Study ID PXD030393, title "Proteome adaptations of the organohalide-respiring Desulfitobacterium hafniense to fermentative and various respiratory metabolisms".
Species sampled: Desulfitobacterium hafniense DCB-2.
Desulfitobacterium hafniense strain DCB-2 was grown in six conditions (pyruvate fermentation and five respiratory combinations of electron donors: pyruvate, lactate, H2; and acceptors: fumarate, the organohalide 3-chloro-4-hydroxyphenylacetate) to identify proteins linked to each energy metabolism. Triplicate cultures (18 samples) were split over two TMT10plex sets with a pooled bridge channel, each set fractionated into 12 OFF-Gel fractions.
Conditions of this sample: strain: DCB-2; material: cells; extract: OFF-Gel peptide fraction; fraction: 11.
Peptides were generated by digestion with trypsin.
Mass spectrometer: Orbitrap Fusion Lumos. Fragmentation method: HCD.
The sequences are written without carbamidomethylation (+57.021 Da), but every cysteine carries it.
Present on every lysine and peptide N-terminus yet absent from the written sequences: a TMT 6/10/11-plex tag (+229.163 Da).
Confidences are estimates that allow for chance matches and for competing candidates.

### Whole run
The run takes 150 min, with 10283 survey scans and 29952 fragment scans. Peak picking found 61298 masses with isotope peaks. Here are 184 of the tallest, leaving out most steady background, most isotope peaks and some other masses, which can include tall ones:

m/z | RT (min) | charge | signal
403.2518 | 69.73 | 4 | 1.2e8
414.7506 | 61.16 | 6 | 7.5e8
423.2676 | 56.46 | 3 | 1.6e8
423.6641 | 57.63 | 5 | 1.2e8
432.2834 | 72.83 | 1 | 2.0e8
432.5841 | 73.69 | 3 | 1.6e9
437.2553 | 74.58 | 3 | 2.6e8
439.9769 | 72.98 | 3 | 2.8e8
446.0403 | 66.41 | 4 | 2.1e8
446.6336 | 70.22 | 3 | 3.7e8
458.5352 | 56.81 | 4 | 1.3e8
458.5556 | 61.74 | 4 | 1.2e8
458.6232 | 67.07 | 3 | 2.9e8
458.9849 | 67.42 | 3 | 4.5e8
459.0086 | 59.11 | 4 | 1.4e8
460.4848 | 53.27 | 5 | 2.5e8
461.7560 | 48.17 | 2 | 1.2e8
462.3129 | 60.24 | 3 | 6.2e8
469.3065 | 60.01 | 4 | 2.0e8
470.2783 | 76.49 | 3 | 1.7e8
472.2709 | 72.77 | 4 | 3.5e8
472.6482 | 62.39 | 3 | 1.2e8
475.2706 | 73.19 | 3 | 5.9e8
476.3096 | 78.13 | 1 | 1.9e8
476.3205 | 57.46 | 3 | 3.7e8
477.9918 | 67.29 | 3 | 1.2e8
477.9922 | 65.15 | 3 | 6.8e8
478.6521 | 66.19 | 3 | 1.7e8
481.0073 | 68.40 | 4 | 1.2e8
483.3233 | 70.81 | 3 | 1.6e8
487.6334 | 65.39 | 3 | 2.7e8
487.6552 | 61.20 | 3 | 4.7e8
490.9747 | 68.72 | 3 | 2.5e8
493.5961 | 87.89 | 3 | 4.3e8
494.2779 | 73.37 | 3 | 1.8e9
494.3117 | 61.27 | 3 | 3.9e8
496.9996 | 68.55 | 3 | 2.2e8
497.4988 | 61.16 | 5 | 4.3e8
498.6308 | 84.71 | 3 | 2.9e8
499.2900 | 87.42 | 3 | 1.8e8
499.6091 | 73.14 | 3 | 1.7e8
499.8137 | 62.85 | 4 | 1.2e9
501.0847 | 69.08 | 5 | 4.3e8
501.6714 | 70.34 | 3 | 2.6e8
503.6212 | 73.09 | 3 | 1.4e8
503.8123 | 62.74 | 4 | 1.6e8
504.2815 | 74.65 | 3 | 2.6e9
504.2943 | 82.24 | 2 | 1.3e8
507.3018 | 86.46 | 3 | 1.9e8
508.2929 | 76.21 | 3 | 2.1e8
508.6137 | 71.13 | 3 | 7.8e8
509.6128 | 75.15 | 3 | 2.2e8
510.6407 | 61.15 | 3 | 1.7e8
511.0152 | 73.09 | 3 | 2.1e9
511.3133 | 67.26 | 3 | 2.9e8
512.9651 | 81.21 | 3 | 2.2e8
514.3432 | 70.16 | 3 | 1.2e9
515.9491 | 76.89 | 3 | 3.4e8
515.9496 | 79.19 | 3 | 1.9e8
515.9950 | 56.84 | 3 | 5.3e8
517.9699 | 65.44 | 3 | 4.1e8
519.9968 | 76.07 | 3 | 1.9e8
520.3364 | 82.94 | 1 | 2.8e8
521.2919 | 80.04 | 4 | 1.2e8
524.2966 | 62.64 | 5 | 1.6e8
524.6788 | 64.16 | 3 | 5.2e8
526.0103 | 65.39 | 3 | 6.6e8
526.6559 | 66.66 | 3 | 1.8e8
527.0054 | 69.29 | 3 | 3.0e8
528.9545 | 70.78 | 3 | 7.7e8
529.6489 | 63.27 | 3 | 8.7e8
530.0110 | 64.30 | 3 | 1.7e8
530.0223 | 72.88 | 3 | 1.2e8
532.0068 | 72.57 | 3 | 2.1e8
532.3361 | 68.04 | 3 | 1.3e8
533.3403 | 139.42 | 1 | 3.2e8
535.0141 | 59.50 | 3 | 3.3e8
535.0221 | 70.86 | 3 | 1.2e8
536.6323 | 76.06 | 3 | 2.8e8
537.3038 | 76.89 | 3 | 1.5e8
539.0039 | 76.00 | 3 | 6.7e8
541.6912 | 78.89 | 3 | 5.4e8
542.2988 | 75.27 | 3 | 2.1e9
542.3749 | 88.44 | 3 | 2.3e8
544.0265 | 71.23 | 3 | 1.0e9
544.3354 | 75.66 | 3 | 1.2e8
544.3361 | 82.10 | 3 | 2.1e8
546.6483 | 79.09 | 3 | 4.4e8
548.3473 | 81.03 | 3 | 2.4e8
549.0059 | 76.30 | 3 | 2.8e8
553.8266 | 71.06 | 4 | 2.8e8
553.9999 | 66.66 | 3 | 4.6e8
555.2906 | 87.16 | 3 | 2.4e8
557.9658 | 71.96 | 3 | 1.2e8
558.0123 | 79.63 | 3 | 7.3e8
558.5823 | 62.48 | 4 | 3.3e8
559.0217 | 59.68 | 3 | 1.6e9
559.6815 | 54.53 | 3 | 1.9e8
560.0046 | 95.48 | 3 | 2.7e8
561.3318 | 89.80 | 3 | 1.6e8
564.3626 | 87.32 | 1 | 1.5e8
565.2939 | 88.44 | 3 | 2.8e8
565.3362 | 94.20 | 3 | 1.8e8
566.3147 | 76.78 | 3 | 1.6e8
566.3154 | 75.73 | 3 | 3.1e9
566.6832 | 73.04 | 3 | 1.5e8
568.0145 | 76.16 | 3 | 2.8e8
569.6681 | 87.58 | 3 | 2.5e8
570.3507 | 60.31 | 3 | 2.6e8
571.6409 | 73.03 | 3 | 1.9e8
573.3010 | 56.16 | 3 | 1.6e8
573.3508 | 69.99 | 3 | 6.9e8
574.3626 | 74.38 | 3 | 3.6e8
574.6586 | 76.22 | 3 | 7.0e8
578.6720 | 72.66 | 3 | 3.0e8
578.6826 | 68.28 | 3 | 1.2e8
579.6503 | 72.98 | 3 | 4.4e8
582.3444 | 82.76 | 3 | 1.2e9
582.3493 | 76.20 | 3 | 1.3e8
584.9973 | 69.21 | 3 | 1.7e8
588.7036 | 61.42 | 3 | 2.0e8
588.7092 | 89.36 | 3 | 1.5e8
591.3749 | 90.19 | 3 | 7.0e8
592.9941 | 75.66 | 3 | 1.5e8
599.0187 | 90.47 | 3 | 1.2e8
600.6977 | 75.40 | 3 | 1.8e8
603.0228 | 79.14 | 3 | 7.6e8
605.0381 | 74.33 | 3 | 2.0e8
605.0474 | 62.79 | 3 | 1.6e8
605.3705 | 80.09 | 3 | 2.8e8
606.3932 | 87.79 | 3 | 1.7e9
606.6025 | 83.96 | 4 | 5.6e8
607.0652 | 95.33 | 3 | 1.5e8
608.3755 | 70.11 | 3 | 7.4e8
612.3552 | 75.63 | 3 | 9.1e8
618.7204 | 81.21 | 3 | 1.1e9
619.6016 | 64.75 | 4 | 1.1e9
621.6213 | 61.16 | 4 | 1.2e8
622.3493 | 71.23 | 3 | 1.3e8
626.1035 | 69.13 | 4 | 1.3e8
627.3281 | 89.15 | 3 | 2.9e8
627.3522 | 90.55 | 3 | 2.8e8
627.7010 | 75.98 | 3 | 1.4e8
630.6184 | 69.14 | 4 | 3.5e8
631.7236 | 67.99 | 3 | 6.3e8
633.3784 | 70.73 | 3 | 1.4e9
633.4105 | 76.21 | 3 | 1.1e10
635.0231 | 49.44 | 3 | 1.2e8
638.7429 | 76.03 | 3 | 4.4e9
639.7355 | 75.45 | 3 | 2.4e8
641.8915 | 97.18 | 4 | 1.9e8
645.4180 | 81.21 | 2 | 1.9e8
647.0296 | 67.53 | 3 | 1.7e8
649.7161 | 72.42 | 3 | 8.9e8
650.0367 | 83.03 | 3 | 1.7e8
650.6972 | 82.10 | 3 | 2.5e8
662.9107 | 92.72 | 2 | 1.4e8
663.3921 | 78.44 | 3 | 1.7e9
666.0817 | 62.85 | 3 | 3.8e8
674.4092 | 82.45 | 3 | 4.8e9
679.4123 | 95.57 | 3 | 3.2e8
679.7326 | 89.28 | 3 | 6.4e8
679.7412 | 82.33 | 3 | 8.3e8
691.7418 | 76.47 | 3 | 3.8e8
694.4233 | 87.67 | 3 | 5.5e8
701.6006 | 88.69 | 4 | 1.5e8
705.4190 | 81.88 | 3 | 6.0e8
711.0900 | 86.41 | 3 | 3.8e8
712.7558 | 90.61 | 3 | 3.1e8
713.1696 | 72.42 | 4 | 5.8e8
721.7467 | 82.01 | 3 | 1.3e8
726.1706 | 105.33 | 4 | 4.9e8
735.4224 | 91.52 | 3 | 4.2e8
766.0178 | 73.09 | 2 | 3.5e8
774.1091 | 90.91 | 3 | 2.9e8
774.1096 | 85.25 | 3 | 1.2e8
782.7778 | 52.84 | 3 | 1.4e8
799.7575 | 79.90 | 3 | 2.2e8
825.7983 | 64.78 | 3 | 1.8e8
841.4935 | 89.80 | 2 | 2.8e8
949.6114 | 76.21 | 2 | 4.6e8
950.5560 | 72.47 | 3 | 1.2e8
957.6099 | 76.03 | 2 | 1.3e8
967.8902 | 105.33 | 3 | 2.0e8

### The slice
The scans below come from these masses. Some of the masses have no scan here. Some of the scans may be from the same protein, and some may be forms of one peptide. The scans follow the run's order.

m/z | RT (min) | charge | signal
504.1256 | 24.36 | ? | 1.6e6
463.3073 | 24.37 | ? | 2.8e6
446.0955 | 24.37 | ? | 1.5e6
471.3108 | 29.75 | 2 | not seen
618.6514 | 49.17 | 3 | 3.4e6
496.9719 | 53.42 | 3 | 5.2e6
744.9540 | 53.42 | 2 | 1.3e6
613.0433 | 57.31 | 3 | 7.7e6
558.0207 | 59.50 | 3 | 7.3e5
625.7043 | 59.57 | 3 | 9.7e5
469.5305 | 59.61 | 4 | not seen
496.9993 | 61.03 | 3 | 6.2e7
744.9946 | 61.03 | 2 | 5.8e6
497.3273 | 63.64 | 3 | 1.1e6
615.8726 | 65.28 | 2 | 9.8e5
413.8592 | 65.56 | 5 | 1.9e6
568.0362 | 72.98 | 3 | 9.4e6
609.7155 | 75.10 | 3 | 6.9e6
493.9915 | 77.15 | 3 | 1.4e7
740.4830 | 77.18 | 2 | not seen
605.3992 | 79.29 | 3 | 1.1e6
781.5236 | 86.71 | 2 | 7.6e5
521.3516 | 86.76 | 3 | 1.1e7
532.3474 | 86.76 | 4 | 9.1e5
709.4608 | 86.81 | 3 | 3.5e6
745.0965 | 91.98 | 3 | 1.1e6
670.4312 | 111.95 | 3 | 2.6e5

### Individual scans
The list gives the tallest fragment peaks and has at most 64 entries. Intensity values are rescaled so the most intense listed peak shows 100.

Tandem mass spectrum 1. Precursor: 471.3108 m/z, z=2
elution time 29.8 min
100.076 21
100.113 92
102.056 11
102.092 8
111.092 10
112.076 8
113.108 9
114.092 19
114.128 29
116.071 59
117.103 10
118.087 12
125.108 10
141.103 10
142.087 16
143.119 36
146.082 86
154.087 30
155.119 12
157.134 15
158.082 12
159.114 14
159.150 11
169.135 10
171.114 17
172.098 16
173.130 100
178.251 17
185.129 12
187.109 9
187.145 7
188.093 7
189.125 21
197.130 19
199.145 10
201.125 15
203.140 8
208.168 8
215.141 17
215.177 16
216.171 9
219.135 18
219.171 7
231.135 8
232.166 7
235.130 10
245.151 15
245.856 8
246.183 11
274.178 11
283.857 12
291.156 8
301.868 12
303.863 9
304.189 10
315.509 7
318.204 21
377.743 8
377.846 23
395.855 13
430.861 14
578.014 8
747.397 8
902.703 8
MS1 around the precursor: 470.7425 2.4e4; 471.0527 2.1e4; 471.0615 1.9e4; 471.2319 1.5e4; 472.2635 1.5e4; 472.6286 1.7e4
Hits: unassigned

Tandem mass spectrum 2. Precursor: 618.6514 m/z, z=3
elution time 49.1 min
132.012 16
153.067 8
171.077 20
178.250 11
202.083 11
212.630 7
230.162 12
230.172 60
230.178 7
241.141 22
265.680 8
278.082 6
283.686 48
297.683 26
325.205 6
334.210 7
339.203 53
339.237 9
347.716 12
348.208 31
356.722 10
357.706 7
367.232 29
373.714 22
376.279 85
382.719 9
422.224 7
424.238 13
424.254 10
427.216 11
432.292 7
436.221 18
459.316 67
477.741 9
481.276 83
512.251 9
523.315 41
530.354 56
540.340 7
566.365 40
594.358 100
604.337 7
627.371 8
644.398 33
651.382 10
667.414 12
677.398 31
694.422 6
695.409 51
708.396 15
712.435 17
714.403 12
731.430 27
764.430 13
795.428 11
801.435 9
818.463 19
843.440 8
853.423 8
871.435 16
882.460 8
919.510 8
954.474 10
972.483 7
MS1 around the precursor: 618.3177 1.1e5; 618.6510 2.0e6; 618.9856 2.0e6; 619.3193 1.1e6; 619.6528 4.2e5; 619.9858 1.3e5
Hits: no reliable match

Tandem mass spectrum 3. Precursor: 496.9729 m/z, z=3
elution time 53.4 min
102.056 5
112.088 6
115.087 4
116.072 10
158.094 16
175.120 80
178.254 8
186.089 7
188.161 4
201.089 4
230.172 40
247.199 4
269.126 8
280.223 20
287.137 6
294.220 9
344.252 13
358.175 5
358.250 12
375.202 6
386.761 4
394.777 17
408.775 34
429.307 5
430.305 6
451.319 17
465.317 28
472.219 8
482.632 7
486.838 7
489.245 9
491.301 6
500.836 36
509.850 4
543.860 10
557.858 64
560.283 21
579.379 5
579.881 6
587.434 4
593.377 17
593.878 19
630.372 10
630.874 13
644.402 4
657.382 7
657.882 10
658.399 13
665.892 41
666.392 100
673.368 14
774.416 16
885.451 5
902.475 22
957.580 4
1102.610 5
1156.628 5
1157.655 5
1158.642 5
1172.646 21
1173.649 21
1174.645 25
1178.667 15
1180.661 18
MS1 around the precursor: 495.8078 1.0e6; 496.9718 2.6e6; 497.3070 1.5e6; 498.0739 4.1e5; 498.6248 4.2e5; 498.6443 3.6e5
Hits:
* KQTLANAER (99%)
Protein: DNA mismatch repair protein MutS (mutS, Q24X61)
What each peak is:
- 102.056: E immonium
- 112.088: R-NH3 immonium
- 158.094: y(1)-NH3
- 175.120: y(1)
- 186.089: int. AN
- 201.089: int. AE
- 230.172: whole tag
- 287.137: y(2)-NH3
- 294.220: b(1)²⁺
- 358.175: y(3)-NH3
- 358.250: b(2)²⁺
- 375.202: y(3)
- 408.775: b(3)²⁺
- 465.317: b(4)²⁺
- 472.219: y(4)-NH3
- 489.245: y(4)
- 491.301: p-NH3³⁺
- 500.836: b(5)²⁺
- 557.858: b(6)²⁺
- 560.283: y(5)
- 587.434: b(1)
- 593.377: b(7)²⁺
- 593.878: b(7)²⁺ isotope
- 673.368: y(6)
- 774.416: y(7)
- 885.451: y(8)-NH3
- 902.475: y(8)

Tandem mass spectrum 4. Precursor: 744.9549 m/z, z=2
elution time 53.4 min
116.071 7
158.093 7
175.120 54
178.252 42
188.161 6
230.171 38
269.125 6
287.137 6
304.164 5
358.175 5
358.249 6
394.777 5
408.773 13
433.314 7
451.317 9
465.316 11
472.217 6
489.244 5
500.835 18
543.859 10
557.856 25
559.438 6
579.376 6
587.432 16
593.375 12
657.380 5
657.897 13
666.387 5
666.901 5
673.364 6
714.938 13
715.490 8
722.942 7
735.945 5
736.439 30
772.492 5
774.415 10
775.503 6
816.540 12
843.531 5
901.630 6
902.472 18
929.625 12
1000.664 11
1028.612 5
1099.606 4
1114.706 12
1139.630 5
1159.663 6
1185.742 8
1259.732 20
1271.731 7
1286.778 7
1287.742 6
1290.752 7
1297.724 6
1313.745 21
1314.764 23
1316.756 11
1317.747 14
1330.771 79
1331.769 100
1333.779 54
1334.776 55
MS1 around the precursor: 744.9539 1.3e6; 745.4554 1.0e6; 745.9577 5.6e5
The same neutral mass as scan 3, at another charge and at about the same time. Shared peaks include that scan's b(5)²⁺, b(6)²⁺, b(7)²⁺, y(1), y(4), y(6), y(7) and y(8).
Hits:
* KQTLANAER (99%)
Protein: DNA mismatch repair protein MutS (mutS, Q24X61)
What each peak is:
- 158.093: y(1)-NH3
- 175.120: y(1)
- 230.171: whole tag
- 287.137: y(2)-NH3
- 304.164: y(2)
- 358.175: y(3)-NH3
- 465.316: b(4)²⁺
- 472.217: y(4)-NH3
- 489.244: y(4)
- 500.835: b(5)²⁺
- 557.856: b(6)²⁺
- 559.438: a(1)
- 587.432: b(1)
- 593.375: b(7)²⁺
- 657.897: b(8)²⁺
- 673.364: y(6)
- 715.490: b(2)
- 735.945: p-H2O²⁺
- 736.439: p-NH3²⁺
- 774.415: y(7)
- 816.540: b(3)
- 901.630: a(4)
- 902.472: y(8)
- 929.625: b(4)
- 1000.664: b(5)
- 1114.706: b(6)
- 1185.742: b(7)

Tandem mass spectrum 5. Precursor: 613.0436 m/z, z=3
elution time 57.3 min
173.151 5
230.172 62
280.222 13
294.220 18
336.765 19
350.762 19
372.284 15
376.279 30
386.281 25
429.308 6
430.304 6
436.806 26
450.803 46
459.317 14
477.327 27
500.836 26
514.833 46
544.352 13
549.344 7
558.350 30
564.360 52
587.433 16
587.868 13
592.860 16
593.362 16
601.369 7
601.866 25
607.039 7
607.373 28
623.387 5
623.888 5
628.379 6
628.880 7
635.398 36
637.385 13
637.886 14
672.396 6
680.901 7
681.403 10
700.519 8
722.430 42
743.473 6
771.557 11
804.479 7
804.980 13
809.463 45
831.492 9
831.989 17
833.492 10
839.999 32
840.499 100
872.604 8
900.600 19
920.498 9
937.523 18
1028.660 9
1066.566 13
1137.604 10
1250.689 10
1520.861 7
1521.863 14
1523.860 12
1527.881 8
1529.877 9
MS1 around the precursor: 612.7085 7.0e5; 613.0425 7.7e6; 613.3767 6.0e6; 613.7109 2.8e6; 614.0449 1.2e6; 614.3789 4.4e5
Hits:
* KLAEQSSASTK (99%)
Protein: Methyl-accepting chemotaxis sensory transducer (Dhaf_4543, B8FWP6)
What each peak is:
- 230.172: whole tag
- 294.220: b(1)²⁺
- 350.762: b(2)²⁺
- 376.279: y(1)
- 386.281: b(3)²⁺
- 450.803: b(4)²⁺
- 459.317: y(2)-H2O
- 477.327: y(2)
- 514.833: b(5)²⁺
- 549.344: b(6)-H2O²⁺
- 558.350: b(6)²⁺
- 564.360: y(3)
- 587.433: b(1)
- 592.860: b(7)-H2O²⁺
- 593.362: b(7)-H2O²⁺ isotope
- 601.866: b(7)²⁺
- 607.039: p-H2O³⁺
- 607.373: p-NH3³⁺
- 628.379: b(8)-H2O²⁺
- 628.880: b(8)-H2O²⁺ isotope
- 635.398: y(4)
- 637.385: b(8)²⁺
- 637.886: b(8)²⁺ isotope
- 680.901: b(9)²⁺
- 681.403: b(9)²⁺ isotope
- 700.519: b(2)
- 722.430: y(5)
- 771.557: b(3)
- 809.463: y(6)
- 872.604: a(4)
- 900.600: b(4)
- 920.498: y(7)-NH3
- 937.523: y(7)
- 1028.660: b(5)
- 1066.566: y(8)
- 1137.604: y(9)
- 1250.689: y(10)

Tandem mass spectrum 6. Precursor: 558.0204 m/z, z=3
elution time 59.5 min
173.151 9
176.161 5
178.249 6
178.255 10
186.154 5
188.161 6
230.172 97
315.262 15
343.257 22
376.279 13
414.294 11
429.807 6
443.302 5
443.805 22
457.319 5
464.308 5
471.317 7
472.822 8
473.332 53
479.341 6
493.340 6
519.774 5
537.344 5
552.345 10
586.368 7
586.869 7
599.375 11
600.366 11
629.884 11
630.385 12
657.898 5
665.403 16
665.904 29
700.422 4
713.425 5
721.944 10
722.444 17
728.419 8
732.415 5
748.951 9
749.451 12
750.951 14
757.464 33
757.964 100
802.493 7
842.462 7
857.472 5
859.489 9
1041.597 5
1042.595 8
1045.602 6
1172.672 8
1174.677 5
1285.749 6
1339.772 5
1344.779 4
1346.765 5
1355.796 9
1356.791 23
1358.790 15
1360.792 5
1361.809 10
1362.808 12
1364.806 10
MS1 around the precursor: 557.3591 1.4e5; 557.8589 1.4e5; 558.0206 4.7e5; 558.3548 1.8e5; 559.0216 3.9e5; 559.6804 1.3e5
Hits:
* LAGQENKPK (99%)
Protein: DNA mismatch repair protein MutS (mutS, Q24X61)
What each peak is:
- 230.172: whole tag
- 315.262: a(1)
- 343.257: b(1)
- 376.279: y(1)
- 414.294: b(2)
- 464.308: y(4)-NH3²⁺
- 471.317: b(3)
- 472.822: y(4)²⁺
- 473.332: y(2)
- 537.344: y(5)²⁺
- 552.345: p-NH3³⁺
- 599.375: b(4)
- 600.366: b(7)²⁺
- 629.884: y(7)²⁺
- 630.385: y(7)²⁺ isotope
- 665.403: y(8)²⁺
- 700.422: a(5)
- 728.419: b(5)
- 842.462: b(6)

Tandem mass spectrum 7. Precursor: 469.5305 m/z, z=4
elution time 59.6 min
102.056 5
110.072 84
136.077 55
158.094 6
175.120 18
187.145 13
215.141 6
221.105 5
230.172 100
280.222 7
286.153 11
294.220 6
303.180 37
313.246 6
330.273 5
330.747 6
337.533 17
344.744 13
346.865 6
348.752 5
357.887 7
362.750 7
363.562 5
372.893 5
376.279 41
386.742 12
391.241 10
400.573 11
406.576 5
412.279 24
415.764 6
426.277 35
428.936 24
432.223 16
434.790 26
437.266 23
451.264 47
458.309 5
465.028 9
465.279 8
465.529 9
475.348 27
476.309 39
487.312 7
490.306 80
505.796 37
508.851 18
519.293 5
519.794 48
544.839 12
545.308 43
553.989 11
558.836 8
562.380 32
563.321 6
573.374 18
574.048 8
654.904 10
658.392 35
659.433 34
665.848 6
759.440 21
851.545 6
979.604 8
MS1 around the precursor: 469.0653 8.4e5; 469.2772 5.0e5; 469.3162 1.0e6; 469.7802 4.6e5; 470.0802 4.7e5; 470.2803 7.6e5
Hits:
* KTYQHTLLEQR (99%)
Protein: a variant or close relative of DNA mismatch repair protein MutS (mutS, Q24X61)
What each peak is:
- 102.056: E immonium
- 110.072: H immonium
- 136.077: Y immonium
- 158.094: y(1)-NH3
- 175.120: y(1)
- 187.145: int. TL-CO
- 215.141: int. TL
- 230.172: whole tag
- 286.153: y(2)-NH3
- 294.220: b(1)²⁺
- 303.180: y(2)
- 344.744: b(2)²⁺
- 372.893: b(5)³⁺
- 406.576: b(6)³⁺
- 426.277: b(3)²⁺
- 432.223: y(3)
- 465.028: p-H2O⁴⁺
- 465.279: p-H2O⁴⁺ isotope
- 465.529: p-H2O⁴⁺ 2nd isotope
- 490.306: b(4)²⁺
- 545.308: y(4)
- 558.836: b(5)²⁺
- 658.392: y(5)
- 759.440: y(6)
- 851.545: b(3)
- 979.604: b(4)

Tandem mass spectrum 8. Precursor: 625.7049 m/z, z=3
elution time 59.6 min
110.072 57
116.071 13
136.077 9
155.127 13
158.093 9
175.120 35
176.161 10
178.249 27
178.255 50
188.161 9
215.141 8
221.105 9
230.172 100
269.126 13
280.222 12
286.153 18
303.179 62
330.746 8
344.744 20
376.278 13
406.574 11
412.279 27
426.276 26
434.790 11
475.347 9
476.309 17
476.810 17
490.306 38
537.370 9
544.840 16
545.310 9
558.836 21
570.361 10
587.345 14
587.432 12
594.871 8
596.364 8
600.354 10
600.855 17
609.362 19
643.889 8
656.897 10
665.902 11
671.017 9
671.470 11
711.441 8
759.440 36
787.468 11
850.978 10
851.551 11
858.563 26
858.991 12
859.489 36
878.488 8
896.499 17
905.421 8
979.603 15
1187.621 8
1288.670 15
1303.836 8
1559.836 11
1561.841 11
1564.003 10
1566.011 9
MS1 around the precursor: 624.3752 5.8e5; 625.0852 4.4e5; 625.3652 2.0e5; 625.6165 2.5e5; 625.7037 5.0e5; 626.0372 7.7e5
The same neutral mass as scan 7, in a different charge state and at about the same time. Shared peaks include scan 7's b(3)²⁺, b(4), b(4)²⁺, b(5)²⁺, y(1), y(2), y(4) and y(6).
Hits:
* KTYQHTLLEQR (99%)
Protein: a variant or close relative of DNA mismatch repair protein MutS (mutS, Q24X61)
What each peak is:
- 110.072: H immonium
- 136.077: Y immonium
- 158.093: y(1)-NH3
- 175.120: y(1)
- 215.141: int. TL
- 230.172: whole tag
- 286.153: y(2)-NH3
- 303.179: y(2)
- 344.744: b(2)²⁺
- 426.276: b(3)²⁺
- 490.306: b(4)²⁺
- 545.310: y(4)
- 558.836: b(5)²⁺
- 587.432: b(1)
- 600.354: b(6)-H2O²⁺
- 609.362: b(6)²⁺
- 656.897: b(7)-H2O²⁺
- 665.902: b(7)²⁺
- 759.440: y(6)
- 851.551: b(3)
- 878.488: y(7)-H2O
- 896.499: y(7)
- 979.603: b(4)
- 1187.621: y(9)
- 1288.670: y(10)

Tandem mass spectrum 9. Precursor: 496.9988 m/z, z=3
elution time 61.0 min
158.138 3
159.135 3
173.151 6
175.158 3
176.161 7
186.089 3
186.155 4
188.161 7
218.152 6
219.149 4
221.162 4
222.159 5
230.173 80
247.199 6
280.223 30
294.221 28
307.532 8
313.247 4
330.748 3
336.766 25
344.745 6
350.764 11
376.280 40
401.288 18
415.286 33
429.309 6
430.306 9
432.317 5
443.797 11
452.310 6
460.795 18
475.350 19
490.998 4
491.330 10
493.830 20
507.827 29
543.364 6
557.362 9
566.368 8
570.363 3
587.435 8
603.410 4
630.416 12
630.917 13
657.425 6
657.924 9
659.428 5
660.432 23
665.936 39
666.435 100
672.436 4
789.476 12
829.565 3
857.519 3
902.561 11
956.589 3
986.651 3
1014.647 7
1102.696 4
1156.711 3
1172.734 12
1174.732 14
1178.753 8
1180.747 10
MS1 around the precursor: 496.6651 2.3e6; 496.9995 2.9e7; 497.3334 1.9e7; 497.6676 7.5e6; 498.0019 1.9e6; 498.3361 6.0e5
Hits:
* KIEGQVK (99%)
Protein: Transcriptional regulator (Dhaf_3585, B8FQR5)
What each peak is:
- 230.173: whole tag
- 294.221: b(1)²⁺
- 350.764: b(2)²⁺
- 376.280: y(1)
- 415.286: b(3)²⁺
- 443.797: b(4)²⁺
- 475.350: y(2)
- 490.998: p-H2O³⁺
- 491.330: p-NH3³⁺
- 507.827: b(5)²⁺
- 557.362: b(6)²⁺
- 587.435: b(1)
- 603.410: y(3)
- 660.432: y(4)
- 789.476: y(5)
- 829.565: b(3)
- 902.561: y(6)
- 986.651: a(5)
- 1014.647: b(5)

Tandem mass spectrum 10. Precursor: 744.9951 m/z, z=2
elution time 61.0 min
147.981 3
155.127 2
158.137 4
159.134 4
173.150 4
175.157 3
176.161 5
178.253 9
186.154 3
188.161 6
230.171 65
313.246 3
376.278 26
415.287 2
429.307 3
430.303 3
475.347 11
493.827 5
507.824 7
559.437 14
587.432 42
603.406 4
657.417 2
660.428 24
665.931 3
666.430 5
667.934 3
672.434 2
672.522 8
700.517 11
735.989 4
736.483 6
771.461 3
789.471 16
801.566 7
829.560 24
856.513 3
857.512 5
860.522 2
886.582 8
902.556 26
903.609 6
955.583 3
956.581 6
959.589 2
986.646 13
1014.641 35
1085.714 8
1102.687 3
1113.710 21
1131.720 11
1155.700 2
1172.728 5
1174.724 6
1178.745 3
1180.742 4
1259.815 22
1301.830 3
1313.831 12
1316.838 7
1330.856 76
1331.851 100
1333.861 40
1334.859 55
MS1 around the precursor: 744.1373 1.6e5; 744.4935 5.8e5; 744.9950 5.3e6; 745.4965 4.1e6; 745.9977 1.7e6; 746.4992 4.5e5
The same neutral mass as scan 9, in a different charge state and at about the same time. The peaks in common include that scan's b(5), b(5)²⁺, y(1), y(2), y(3), y(4), y(5) and y(6).
Hits:
* KIEGQVK (99%)
Protein: Transcriptional regulator (Dhaf_3585, B8FQR5)
What each peak is:
- 230.171: whole tag
- 376.278: y(1)
- 475.347: y(2)
- 507.824: b(5)²⁺
- 559.437: a(1)
- 587.432: b(1)
- 603.406: y(3)
- 660.428: y(4)
- 672.522: a(2)
- 700.517: b(2)
- 735.989: p-H2O²⁺
- 736.483: p-NH3²⁺
- 771.461: y(5)-H2O
- 789.471: y(5)
- 801.566: a(3)
- 829.560: b(3)
- 886.582: b(4)
- 902.556: y(6)
- 986.646: a(5)
- 1014.641: b(5)
- 1085.714: a(6)
- 1113.710: b(6)

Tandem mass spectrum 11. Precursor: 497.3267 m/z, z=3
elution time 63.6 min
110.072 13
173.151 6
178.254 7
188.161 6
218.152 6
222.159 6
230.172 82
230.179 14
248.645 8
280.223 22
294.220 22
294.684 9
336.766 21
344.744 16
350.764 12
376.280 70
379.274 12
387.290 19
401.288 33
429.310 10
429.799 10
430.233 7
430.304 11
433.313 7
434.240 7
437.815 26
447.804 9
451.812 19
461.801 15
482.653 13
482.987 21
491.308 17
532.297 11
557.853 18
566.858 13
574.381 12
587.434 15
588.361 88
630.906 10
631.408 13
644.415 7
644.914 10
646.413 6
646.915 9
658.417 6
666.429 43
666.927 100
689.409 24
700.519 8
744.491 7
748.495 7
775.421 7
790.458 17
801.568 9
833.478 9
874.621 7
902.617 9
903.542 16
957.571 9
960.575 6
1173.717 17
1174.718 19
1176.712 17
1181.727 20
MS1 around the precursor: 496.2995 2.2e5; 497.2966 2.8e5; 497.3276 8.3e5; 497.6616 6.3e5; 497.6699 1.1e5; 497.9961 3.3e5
Hits:
* KLTTPDK (99%)
Protein: Probable butyrate:acetyl-CoA coenzyme A-transferase (Dhaf_4529, B8FWN2)
What each peak is:
- 230.172: whole tag
- 294.220: b(1)²⁺
- 294.684: y(3)²⁺
- 350.764: b(2)²⁺
- 376.280: y(1)
- 401.288: b(3)²⁺
- 451.812: b(4)²⁺
- 491.308: y(2)
- 557.853: b(6)²⁺
- 587.434: b(1)
- 588.361: y(3)
- 689.409: y(4)
- 700.519: b(2)
- 790.458: y(5)
- 801.568: b(3)
- 874.621: a(4)
- 902.617: b(4)
- 903.542: y(6)

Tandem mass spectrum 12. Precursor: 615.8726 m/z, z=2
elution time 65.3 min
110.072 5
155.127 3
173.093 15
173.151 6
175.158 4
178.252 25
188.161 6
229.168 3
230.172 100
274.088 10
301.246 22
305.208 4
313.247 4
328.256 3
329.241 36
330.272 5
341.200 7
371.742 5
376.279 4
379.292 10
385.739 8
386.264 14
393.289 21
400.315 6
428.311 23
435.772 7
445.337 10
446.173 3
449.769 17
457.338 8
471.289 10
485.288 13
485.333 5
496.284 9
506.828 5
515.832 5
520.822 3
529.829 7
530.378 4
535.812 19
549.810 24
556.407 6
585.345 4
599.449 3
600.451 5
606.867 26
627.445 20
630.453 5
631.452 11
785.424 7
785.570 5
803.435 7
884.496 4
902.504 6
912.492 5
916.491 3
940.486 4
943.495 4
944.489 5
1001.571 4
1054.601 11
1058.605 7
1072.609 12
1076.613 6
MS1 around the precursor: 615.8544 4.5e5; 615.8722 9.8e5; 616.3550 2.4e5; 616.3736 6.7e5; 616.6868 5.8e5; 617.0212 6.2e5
Hits:
* VVKP(+15.99)CPG (40%)
Protein: indole-3-glycerol-phosphate synthase (Dhaf_4370, B8FVH3), if the peptide is right
What each peak is:
- 173.093: y(2)
- 230.172: whole tag
- 301.246: a(1)
- 329.241: b(1)
- 400.315: a(2)
- 428.311: b(2)
- 446.173: y(4)
- 520.822: b(5)-H2O²⁺
- 529.829: b(5)²⁺
- 606.867: p-H2O²⁺
- 785.570: b(3)
- 803.435: y(5)
- 902.504: y(6)

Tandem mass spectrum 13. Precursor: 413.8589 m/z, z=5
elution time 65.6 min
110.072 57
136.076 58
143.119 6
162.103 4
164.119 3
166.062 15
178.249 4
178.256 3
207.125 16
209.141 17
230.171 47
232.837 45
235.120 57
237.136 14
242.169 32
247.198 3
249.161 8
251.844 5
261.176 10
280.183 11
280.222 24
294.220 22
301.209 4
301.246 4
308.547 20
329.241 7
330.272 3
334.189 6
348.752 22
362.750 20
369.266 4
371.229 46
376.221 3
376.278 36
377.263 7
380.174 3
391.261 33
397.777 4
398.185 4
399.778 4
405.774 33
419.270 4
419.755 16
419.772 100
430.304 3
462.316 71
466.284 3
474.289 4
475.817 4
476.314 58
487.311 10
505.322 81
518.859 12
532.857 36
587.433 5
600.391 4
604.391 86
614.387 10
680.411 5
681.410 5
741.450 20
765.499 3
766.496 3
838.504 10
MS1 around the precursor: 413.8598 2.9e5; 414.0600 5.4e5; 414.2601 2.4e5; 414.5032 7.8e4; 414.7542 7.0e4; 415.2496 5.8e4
Hits:
* KHGGILYPHVEK (99%)
Protein: HAD-superfamily hydrolase, subfamily IA, variant 1 (Dhaf_1082, B8FZR8)
What each peak is:
- 110.072: H immonium
- 136.076: Y immonium
- 207.125: int. PH-CO
- 209.141: int. HV-CO
- 230.171: whole tag
- 235.120: int. PH
- 237.136: int. HV
- 242.169: b(2)³⁺
- 261.176: b(3)³⁺
- 280.183: b(4)³⁺
- 294.220: b(1)²⁺
- 334.189: int. PHV
- 362.750: b(2)²⁺
- 371.229: y(4)²⁺
- 376.278: y(1)
- 391.261: b(3)²⁺
- 398.185: int. YPH
- 419.755: y(5)²⁺
- 419.772: b(4)²⁺
- 476.314: b(5)²⁺
- 487.311: y(2)-H2O
- 505.322: y(2)
- 532.857: b(6)²⁺
- 587.433: b(1)
- 604.391: y(3)
- 614.387: b(7)²⁺
- 741.450: y(4)
- 838.504: y(5)

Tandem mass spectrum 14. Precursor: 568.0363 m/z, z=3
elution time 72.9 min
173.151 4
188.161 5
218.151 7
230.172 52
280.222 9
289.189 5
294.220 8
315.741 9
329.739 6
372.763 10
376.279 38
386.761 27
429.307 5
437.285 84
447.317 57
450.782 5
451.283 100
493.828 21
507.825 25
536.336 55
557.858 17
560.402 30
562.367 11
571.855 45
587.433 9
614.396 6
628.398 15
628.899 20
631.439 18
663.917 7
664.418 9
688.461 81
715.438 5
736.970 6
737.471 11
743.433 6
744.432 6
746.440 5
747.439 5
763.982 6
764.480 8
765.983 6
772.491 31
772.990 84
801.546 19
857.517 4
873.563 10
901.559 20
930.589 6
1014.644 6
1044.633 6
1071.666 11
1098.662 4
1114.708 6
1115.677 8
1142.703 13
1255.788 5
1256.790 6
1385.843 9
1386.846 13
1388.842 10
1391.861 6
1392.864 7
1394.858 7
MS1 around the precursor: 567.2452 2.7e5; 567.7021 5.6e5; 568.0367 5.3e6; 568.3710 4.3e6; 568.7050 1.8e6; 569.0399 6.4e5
Hits:
* KANEIGALAK (99%)
Protein: Methyl-accepting chemotaxis sensory transducer (Dhaf_4543, B8FWP6)
What each peak is:
- 230.172: whole tag
- 294.220: b(1)²⁺
- 329.739: b(2)²⁺
- 376.279: y(1)
- 386.761: b(3)²⁺
- 429.307: y(2)-H2O
- 447.317: y(2)
- 451.283: b(4)²⁺
- 507.825: b(5)²⁺
- 536.336: b(6)²⁺
- 560.402: y(3)
- 562.367: p-NH3³⁺
- 571.855: b(7)²⁺
- 587.433: b(1)
- 628.398: b(8)²⁺
- 628.899: b(8)²⁺ isotope
- 631.439: y(4)
- 663.917: b(9)²⁺
- 664.418: b(9)²⁺ isotope
- 688.461: y(5)
- 801.546: y(6)
- 873.563: a(4)
- 901.559: b(4)
- 930.589: y(7)
- 1014.644: b(5)
- 1044.633: y(8)
- 1071.666: b(6)
- 1114.708: a(7)
- 1115.677: y(9)
- 1142.703: b(7)
- 1255.788: b(8)
- 1256.790: b(8) isotope

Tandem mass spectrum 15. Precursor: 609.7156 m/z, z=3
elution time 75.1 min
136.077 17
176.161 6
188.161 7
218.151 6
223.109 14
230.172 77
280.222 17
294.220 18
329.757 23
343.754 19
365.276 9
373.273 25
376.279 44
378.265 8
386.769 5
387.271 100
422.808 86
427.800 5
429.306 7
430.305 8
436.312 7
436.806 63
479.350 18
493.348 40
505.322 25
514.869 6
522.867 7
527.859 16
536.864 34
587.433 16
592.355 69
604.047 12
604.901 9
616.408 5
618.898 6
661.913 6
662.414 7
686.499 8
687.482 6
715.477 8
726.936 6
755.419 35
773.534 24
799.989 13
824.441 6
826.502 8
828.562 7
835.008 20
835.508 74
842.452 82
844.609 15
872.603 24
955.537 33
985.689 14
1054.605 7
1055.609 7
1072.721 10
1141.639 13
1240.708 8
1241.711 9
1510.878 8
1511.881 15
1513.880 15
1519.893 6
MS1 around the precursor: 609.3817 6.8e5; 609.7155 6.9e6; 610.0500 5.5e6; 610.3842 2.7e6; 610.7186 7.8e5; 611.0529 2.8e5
Hits:
* KVSVISYSEK (99%)
Protein: Histidinol dehydrogenase (hisD, B8FP19)
What each peak is:
- 136.077: Y immonium
- 230.172: whole tag
- 294.220: b(1)²⁺
- 343.754: b(2)²⁺
- 376.279: y(1)
- 378.265: b(3)-H2O²⁺
- 387.271: b(3)²⁺
- 427.800: b(4)-H2O²⁺
- 436.806: b(4)²⁺
- 493.348: b(5)²⁺
- 505.322: y(2)
- 527.859: b(6)-H2O²⁺
- 536.864: b(6)²⁺
- 587.433: b(1)
- 592.355: y(3)
- 604.047: p-NH3³⁺
- 661.913: b(8)²⁺
- 662.414: b(8)²⁺ isotope
- 686.499: b(2)
- 755.419: y(4)
- 773.534: b(3)
- 824.441: y(5)-H2O
- 842.452: y(5)
- 844.609: a(4)
- 872.603: b(4)
- 955.537: y(6)
- 985.689: b(5)
- 1054.605: y(7)
- 1055.609: y(7) isotope
- 1072.721: b(6)
- 1141.639: y(8)
- 1240.708: y(9)
- 1241.711: y(9) isotope

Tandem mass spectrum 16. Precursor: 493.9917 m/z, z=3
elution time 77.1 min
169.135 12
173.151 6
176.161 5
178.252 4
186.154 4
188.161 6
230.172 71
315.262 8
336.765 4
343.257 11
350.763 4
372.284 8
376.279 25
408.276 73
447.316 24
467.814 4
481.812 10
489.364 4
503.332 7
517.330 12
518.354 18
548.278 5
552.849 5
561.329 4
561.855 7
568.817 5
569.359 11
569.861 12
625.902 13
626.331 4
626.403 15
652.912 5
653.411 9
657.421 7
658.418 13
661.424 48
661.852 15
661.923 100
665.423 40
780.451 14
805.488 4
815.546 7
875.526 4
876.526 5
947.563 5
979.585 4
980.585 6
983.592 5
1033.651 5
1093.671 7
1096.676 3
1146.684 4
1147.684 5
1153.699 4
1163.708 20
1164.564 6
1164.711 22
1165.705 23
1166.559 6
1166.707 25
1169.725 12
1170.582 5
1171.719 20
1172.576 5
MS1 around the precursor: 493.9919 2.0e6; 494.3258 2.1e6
Hits:
* LKDFAAK (99%)
Protein: Methyl-accepting chemotaxis sensory transducer (Dhaf_1521, B8FP48)
What each peak is:
- 230.172: whole tag
- 315.262: a(1)
- 343.257: b(1)
- 350.763: b(2)²⁺
- 376.279: y(1)
- 408.276: b(3)²⁺
- 447.316: y(2)
- 481.812: b(4)²⁺
- 517.330: b(5)²⁺
- 518.354: y(3)
- 552.849: b(6)²⁺
- 569.359: y(6)²⁺
- 569.861: y(6)²⁺ isotope
- 665.423: y(4)
- 780.451: y(5)
- 815.546: b(3)
- 1033.651: b(5)

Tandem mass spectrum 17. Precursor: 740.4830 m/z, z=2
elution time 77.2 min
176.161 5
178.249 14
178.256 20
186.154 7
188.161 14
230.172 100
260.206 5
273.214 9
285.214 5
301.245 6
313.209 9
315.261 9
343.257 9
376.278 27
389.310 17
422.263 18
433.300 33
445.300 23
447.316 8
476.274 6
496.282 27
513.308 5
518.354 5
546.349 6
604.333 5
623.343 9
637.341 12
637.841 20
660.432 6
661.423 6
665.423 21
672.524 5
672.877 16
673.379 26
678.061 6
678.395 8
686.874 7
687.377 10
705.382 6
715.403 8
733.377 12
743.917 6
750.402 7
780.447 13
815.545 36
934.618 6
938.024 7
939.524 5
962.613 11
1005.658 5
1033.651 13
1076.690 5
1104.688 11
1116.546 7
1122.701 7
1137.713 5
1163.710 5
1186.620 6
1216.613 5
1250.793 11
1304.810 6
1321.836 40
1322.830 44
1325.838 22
The same neutral mass as scan 16, at another charge and at about the same time. Shared peaks include scan 16's b(1), b(3), b(5), y(1), y(2), y(3), y(4) and y(5).
Hits:
* LKDFAAK (99%)
Protein: Methyl-accepting chemotaxis sensory transducer (Dhaf_1521, B8FP48)
What each peak is:
- 230.172: whole tag
- 315.261: a(1)
- 343.257: b(1)
- 376.278: y(1)
- 447.316: y(2)
- 518.354: y(3)
- 665.423: y(4)
- 672.524: a(2)
- 780.447: y(5)
- 815.545: b(3)
- 934.618: a(4)
- 962.613: b(4)
- 1005.658: a(5)
- 1033.651: b(5)
- 1076.690: a(6)
- 1104.688: b(6)
- 1137.713: y(6)

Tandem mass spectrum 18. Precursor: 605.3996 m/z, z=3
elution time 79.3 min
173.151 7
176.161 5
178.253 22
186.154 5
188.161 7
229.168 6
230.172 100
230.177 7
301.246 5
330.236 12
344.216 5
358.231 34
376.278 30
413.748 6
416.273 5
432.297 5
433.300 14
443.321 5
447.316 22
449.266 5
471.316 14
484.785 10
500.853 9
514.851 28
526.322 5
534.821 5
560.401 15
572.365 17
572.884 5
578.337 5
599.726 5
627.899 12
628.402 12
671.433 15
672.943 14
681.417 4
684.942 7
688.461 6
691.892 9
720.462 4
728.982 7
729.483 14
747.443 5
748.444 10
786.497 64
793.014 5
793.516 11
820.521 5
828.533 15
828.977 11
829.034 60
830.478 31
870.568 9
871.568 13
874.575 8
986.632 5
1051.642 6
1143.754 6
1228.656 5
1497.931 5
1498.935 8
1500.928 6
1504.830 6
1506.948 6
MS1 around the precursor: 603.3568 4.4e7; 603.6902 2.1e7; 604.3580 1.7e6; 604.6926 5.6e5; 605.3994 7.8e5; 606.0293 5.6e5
Hits:
* QITVKPEIAK (99%)
Protein: Quinolinate synthase (nadA, B8FY93)
What each peak is:
- 230.172: whole tag
- 330.236: a(1)
- 358.231: b(1)
- 376.278: y(1)
- 443.321: a(2)
- 447.316: y(2)
- 471.316: b(2)
- 514.851: b(5)²⁺
- 560.401: y(3)
- 572.365: b(3)
- 599.726: p-NH3³⁺
- 627.899: b(7)²⁺
- 628.402: b(7)²⁺ isotope
- 671.433: b(4)
- 728.982: y(9)²⁺
- 786.497: y(5)
- 1143.754: y(6)

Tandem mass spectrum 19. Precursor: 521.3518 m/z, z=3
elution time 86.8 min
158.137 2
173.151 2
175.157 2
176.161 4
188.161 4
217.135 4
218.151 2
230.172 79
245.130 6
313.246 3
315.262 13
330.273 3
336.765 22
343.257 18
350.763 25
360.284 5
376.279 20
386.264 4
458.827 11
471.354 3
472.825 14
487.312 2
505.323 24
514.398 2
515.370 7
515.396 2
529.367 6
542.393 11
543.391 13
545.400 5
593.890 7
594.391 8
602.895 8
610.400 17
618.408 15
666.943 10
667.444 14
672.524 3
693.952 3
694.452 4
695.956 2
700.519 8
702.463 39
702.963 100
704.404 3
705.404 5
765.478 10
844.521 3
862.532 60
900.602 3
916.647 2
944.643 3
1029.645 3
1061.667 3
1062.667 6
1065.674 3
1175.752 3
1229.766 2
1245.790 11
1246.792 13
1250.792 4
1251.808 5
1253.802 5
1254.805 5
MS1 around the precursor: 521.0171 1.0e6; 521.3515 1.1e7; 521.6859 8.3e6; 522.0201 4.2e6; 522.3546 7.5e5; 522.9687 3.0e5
Hits:
* LKPFIEK (99%)
Protein: Agmatinase (Dhaf_0178, B8FZG3)
What each peak is:
- 230.172: whole tag
- 315.262: a(1)
- 343.257: b(1)
- 350.763: b(2)²⁺
- 376.279: y(1)
- 472.825: b(4)²⁺
- 487.312: y(2)-H2O
- 505.323: y(2)
- 529.367: b(5)²⁺
- 593.890: b(6)²⁺
- 594.391: b(6)²⁺ isotope
- 610.400: y(6)²⁺
- 618.408: y(3)
- 672.524: a(2)
- 700.519: b(2)
- 765.478: y(4)
- 844.521: y(5)-H2O
- 862.532: y(5)
- 916.647: a(4)
- 944.643: b(4)

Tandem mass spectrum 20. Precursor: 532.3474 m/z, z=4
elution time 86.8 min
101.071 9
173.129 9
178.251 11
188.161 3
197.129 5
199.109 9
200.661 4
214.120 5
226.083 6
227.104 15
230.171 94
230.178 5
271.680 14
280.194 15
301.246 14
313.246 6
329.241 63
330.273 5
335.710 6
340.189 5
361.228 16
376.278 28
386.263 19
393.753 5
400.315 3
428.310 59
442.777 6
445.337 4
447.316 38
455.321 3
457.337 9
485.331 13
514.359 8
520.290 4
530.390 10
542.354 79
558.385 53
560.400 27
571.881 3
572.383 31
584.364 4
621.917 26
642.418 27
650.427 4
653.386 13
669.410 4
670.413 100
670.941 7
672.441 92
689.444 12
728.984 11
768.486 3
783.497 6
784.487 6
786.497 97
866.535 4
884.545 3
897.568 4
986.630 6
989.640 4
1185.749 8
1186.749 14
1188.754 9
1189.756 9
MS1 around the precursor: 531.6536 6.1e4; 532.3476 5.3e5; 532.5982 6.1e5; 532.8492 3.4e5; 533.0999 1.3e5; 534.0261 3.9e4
Against scan 18, the neutral mass is about 312.18 Da heavier. The peaks in common include scan 18's y(1), y(2), y(3), y(5) and y(9)²⁺. Moved by the same mass, divided by the ion's charge: that scan's b(1) to 670.413 (b(4) here), b(2) to 783.497 (b(5) here), b(3) to 884.545 (b(6) here), b(5)²⁺ to 670.941 (b(8)²⁺ here).
Hits:
* VVNQITVKPEIAK (99%)
Protein: Quinolinate synthase (nadA, B8FY93)
What each peak is:
- 101.071: Q immonium
- 199.109: int. PE-CO
- 214.120: int. VN
- 227.104: int. PE
- 230.171: whole tag
- 301.246: a(1)
- 329.241: b(1)
- 340.189: int. PEI
- 376.278: y(1)
- 393.753: y(5)²⁺
- 400.315: a(2)
- 428.310: b(2)
- 447.316: y(2)
- 455.321: int. KP
- 457.337: int. VK
- 514.359: a(3)
- 542.354: b(3)
- 558.385: int. TVK
- 560.400: y(3)
- 572.383: y(6)²⁺
- 584.364: int. KPE
- 621.917: y(7)²⁺
- 642.418: a(4)
- 653.386: b(4)-NH3
- 670.413: b(4)
- 670.941: b(8)²⁺
- 672.441: y(8)²⁺
- 689.444: y(4)
- 728.984: y(9)²⁺
- 768.486: y(5)-H2O
- 783.497: b(5)
- 786.497: y(5)
- 866.535: b(6)-H2O
- 884.545: b(6)

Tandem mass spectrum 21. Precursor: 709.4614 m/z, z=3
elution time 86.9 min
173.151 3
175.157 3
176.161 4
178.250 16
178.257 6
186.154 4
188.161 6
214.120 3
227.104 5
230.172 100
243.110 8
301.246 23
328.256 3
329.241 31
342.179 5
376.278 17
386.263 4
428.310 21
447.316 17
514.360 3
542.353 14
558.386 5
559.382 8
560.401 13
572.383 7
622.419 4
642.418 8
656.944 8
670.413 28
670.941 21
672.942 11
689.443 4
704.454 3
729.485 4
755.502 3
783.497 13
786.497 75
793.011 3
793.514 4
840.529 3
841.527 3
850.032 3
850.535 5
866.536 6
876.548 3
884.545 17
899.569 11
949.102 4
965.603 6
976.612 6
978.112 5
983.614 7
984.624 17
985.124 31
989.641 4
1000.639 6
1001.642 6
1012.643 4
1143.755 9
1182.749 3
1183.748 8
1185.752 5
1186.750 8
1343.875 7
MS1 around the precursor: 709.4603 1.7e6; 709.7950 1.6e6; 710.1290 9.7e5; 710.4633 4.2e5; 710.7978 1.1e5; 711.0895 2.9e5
Same neutral mass as scan 20, in a different charge state and at about the same time. Recurring here: that scan's b(6), b(8)²⁺, y(1), y(2), y(3), y(4), y(5) and y(6)²⁺.
Hits:
* VVNQITVKPEIAK (99%)
Protein: Quinolinate synthase (nadA, B8FY93)
What each peak is:
- 214.120: int. VN
- 227.104: int. PE
- 230.172: whole tag
- 243.110: int. NQ
- 301.246: a(1)
- 329.241: b(1)
- 342.179: int. VNQ
- 376.278: y(1)
- 428.310: b(2)
- 447.316: y(2)
- 514.360: a(3)
- 542.353: b(3)
- 558.386: int. TVK
- 560.401: y(3)
- 572.383: y(6)²⁺
- 642.418: a(4)
- 670.413: b(4)
- 670.941: b(8)²⁺
- 689.443: y(4)
- 755.502: a(5)
- 783.497: b(5)
- 786.497: y(5)
- 793.011: y(10)²⁺
- 793.514: y(10)²⁺ isotope
- 840.529: b(11)²⁺
- 841.527: y(11)-NH3²⁺
- 850.032: y(11)²⁺
- 850.535: y(11)²⁺ isotope
- 866.536: b(6)-H2O
- 884.545: b(6)
- 899.569: y(12)²⁺
- 965.603: b(7)-H2O
- 983.614: b(7)
- 1143.755: y(6)
- 1343.875: y(8)

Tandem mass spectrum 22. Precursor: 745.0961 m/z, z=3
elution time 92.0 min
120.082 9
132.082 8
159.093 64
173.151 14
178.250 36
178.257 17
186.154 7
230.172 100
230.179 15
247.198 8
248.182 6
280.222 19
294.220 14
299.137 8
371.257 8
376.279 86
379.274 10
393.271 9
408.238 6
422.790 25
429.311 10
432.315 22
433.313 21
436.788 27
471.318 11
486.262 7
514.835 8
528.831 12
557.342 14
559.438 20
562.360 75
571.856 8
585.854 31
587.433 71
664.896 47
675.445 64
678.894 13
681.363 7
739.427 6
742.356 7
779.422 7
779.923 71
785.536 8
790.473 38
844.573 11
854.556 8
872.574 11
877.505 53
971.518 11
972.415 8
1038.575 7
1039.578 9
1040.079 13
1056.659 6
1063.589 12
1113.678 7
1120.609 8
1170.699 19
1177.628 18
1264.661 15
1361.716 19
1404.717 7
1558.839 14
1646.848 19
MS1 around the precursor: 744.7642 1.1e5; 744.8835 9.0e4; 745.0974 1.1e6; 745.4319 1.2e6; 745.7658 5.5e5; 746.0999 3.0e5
Hits:
* KPTSPSGGWSDLWK (99%)
Protein: Uncharacterized protein (Dhaf_4671, B8FXR7)
What each peak is:
- 159.093: W immonium
- 230.172: whole tag
- 294.220: b(1)²⁺
- 299.137: int. PSGG
- 376.279: y(1)
- 393.271: b(3)²⁺
- 436.788: b(4)²⁺
- 528.831: b(6)²⁺
- 557.342: b(7)²⁺
- 559.438: a(1)
- 562.360: y(2)
- 585.854: b(8)²⁺
- 587.433: b(1)
- 675.445: y(3)
- 678.894: b(9)²⁺
- 681.363: y(10)²⁺
- 739.427: p-NH3³⁺
- 779.923: b(11)²⁺
- 785.536: b(3)
- 790.473: y(4)
- 844.573: a(4)
- 854.556: b(4)-H2O
- 872.574: b(4)
- 877.505: y(5)
- 1056.659: b(6)
- 1063.589: y(6)
- 1113.678: b(7)
- 1120.609: y(7)
- 1170.699: b(8)
- 1177.628: y(8)
- 1264.661: y(9)
- 1361.716: y(10)
- 1558.839: b(11)
- 1646.848: y(13)

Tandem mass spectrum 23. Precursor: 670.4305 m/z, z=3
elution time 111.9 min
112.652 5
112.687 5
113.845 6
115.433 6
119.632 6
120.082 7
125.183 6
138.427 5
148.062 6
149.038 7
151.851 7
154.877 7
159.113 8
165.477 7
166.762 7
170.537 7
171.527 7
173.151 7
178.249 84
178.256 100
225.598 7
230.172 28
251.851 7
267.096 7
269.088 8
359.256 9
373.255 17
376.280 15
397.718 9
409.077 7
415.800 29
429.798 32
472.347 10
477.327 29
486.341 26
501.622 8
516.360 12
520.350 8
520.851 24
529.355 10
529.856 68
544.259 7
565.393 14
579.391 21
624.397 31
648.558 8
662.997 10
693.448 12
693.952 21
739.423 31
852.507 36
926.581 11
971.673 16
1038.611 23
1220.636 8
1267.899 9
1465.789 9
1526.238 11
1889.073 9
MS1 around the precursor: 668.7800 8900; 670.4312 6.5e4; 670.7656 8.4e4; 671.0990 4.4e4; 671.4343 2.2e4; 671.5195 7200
Hits:
* KGTLLSVLDFTK (99%)
Protein: DNA mismatch repair protein MutS (mutS, Q24X61)
What each peak is:
- 120.082: F immonium
- 230.172: whole tag
- 359.256: y(1)-NH3
- 373.255: b(3)²⁺
- 376.280: y(1)
- 429.798: b(4)²⁺
- 477.327: y(2)
- 486.341: b(5)²⁺
- 520.851: b(6)-H2O²⁺
- 529.856: b(6)²⁺
- 579.391: b(7)²⁺
- 624.397: y(3)
- 693.448: b(9)²⁺
- 739.423: y(4)
- 852.507: y(5)
- 971.673: b(5)
- 1038.611: y(7)

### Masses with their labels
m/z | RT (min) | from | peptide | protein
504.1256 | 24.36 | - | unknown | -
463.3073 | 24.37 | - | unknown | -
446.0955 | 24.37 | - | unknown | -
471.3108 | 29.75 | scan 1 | unknown | -
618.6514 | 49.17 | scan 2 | unknown | -
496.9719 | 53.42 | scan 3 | KQTLANAER | mutS
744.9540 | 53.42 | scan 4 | KQTLANAER | mutS
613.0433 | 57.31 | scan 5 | KLAEQSSASTK | Methyl-accepting chemotaxis sensory transducer (B8FWP6)
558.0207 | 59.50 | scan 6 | LAGQENKPK | mutS
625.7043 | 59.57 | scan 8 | KTYQHTLLEQR | a variant or close relative of mutS
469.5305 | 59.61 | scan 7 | KTYQHTLLEQR | a variant or close relative of mutS
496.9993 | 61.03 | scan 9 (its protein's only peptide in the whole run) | KIEGQVK | Transcriptional regulator (B8FQR5) (rests on one peptide)
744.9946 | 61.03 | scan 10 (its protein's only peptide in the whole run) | KIEGQVK | Transcriptional regulator (B8FQR5) (rests on one peptide)
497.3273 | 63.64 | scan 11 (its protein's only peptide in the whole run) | KLTTPDK | Probable butyrate:acetyl-CoA coenzyme A-transferase (B8FWN2) (rests on one peptide)
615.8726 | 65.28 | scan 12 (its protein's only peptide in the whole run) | VVKP(+15.99)CPG (only a guess) | indole-3-glycerol-phosphate synthase (B8FVH3), if the peptide is right (rests on one peptide)
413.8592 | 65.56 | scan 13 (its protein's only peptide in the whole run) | KHGGILYPHVEK | HAD-superfamily hydrolase, subfamily IA, variant 1 (B8FZR8) (rests on one peptide)
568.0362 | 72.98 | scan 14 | KANEIGALAK | Methyl-accepting chemotaxis sensory transducer (B8FWP6)
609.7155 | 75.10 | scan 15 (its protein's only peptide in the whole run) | KVSVISYSEK | hisD (rests on one peptide)
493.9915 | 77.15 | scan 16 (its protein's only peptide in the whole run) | LKDFAAK | Methyl-accepting chemotaxis sensory transducer (B8FP48) (rests on one peptide)
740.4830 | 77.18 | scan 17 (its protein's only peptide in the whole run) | LKDFAAK | Methyl-accepting chemotaxis sensory transducer (B8FP48) (rests on one peptide)
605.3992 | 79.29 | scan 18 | QITVKPEIAK | nadA
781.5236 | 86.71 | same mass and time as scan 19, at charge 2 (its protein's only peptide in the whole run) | LKPFIEK | Agmatinase (B8FZG3) (rests on one peptide)
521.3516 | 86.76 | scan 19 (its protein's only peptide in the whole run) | LKPFIEK | Agmatinase (B8FZG3) (rests on one peptide)
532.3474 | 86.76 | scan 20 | VVNQITVKPEIAK | nadA
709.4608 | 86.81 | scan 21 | VVNQITVKPEIAK | nadA
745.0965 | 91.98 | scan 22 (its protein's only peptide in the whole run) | KPTSPSGGWSDLWK | Uncharacterized protein (B8FXR7) (rests on one peptide)
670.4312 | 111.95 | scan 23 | KGTLLSVLDFTK | mutS

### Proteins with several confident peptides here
- Scans 3, 4, 6, 7, 8 and 23: 4 peptides of DNA mismatch repair protein MutS (mutS, Q24X61) or of its close relatives.
- Scans 5 and 14: 2 peptides of Methyl-accepting chemotaxis sensory transducer (Dhaf_4543, B8FWP6). These scans cover residues 335-344 and 523-533 of its 663 residues.
- Scans 18, 20 and 21: 2 peptides of Quinolinate synthase (nadA, B8FY93). These scans cover residues 334-346 of its 360 residues.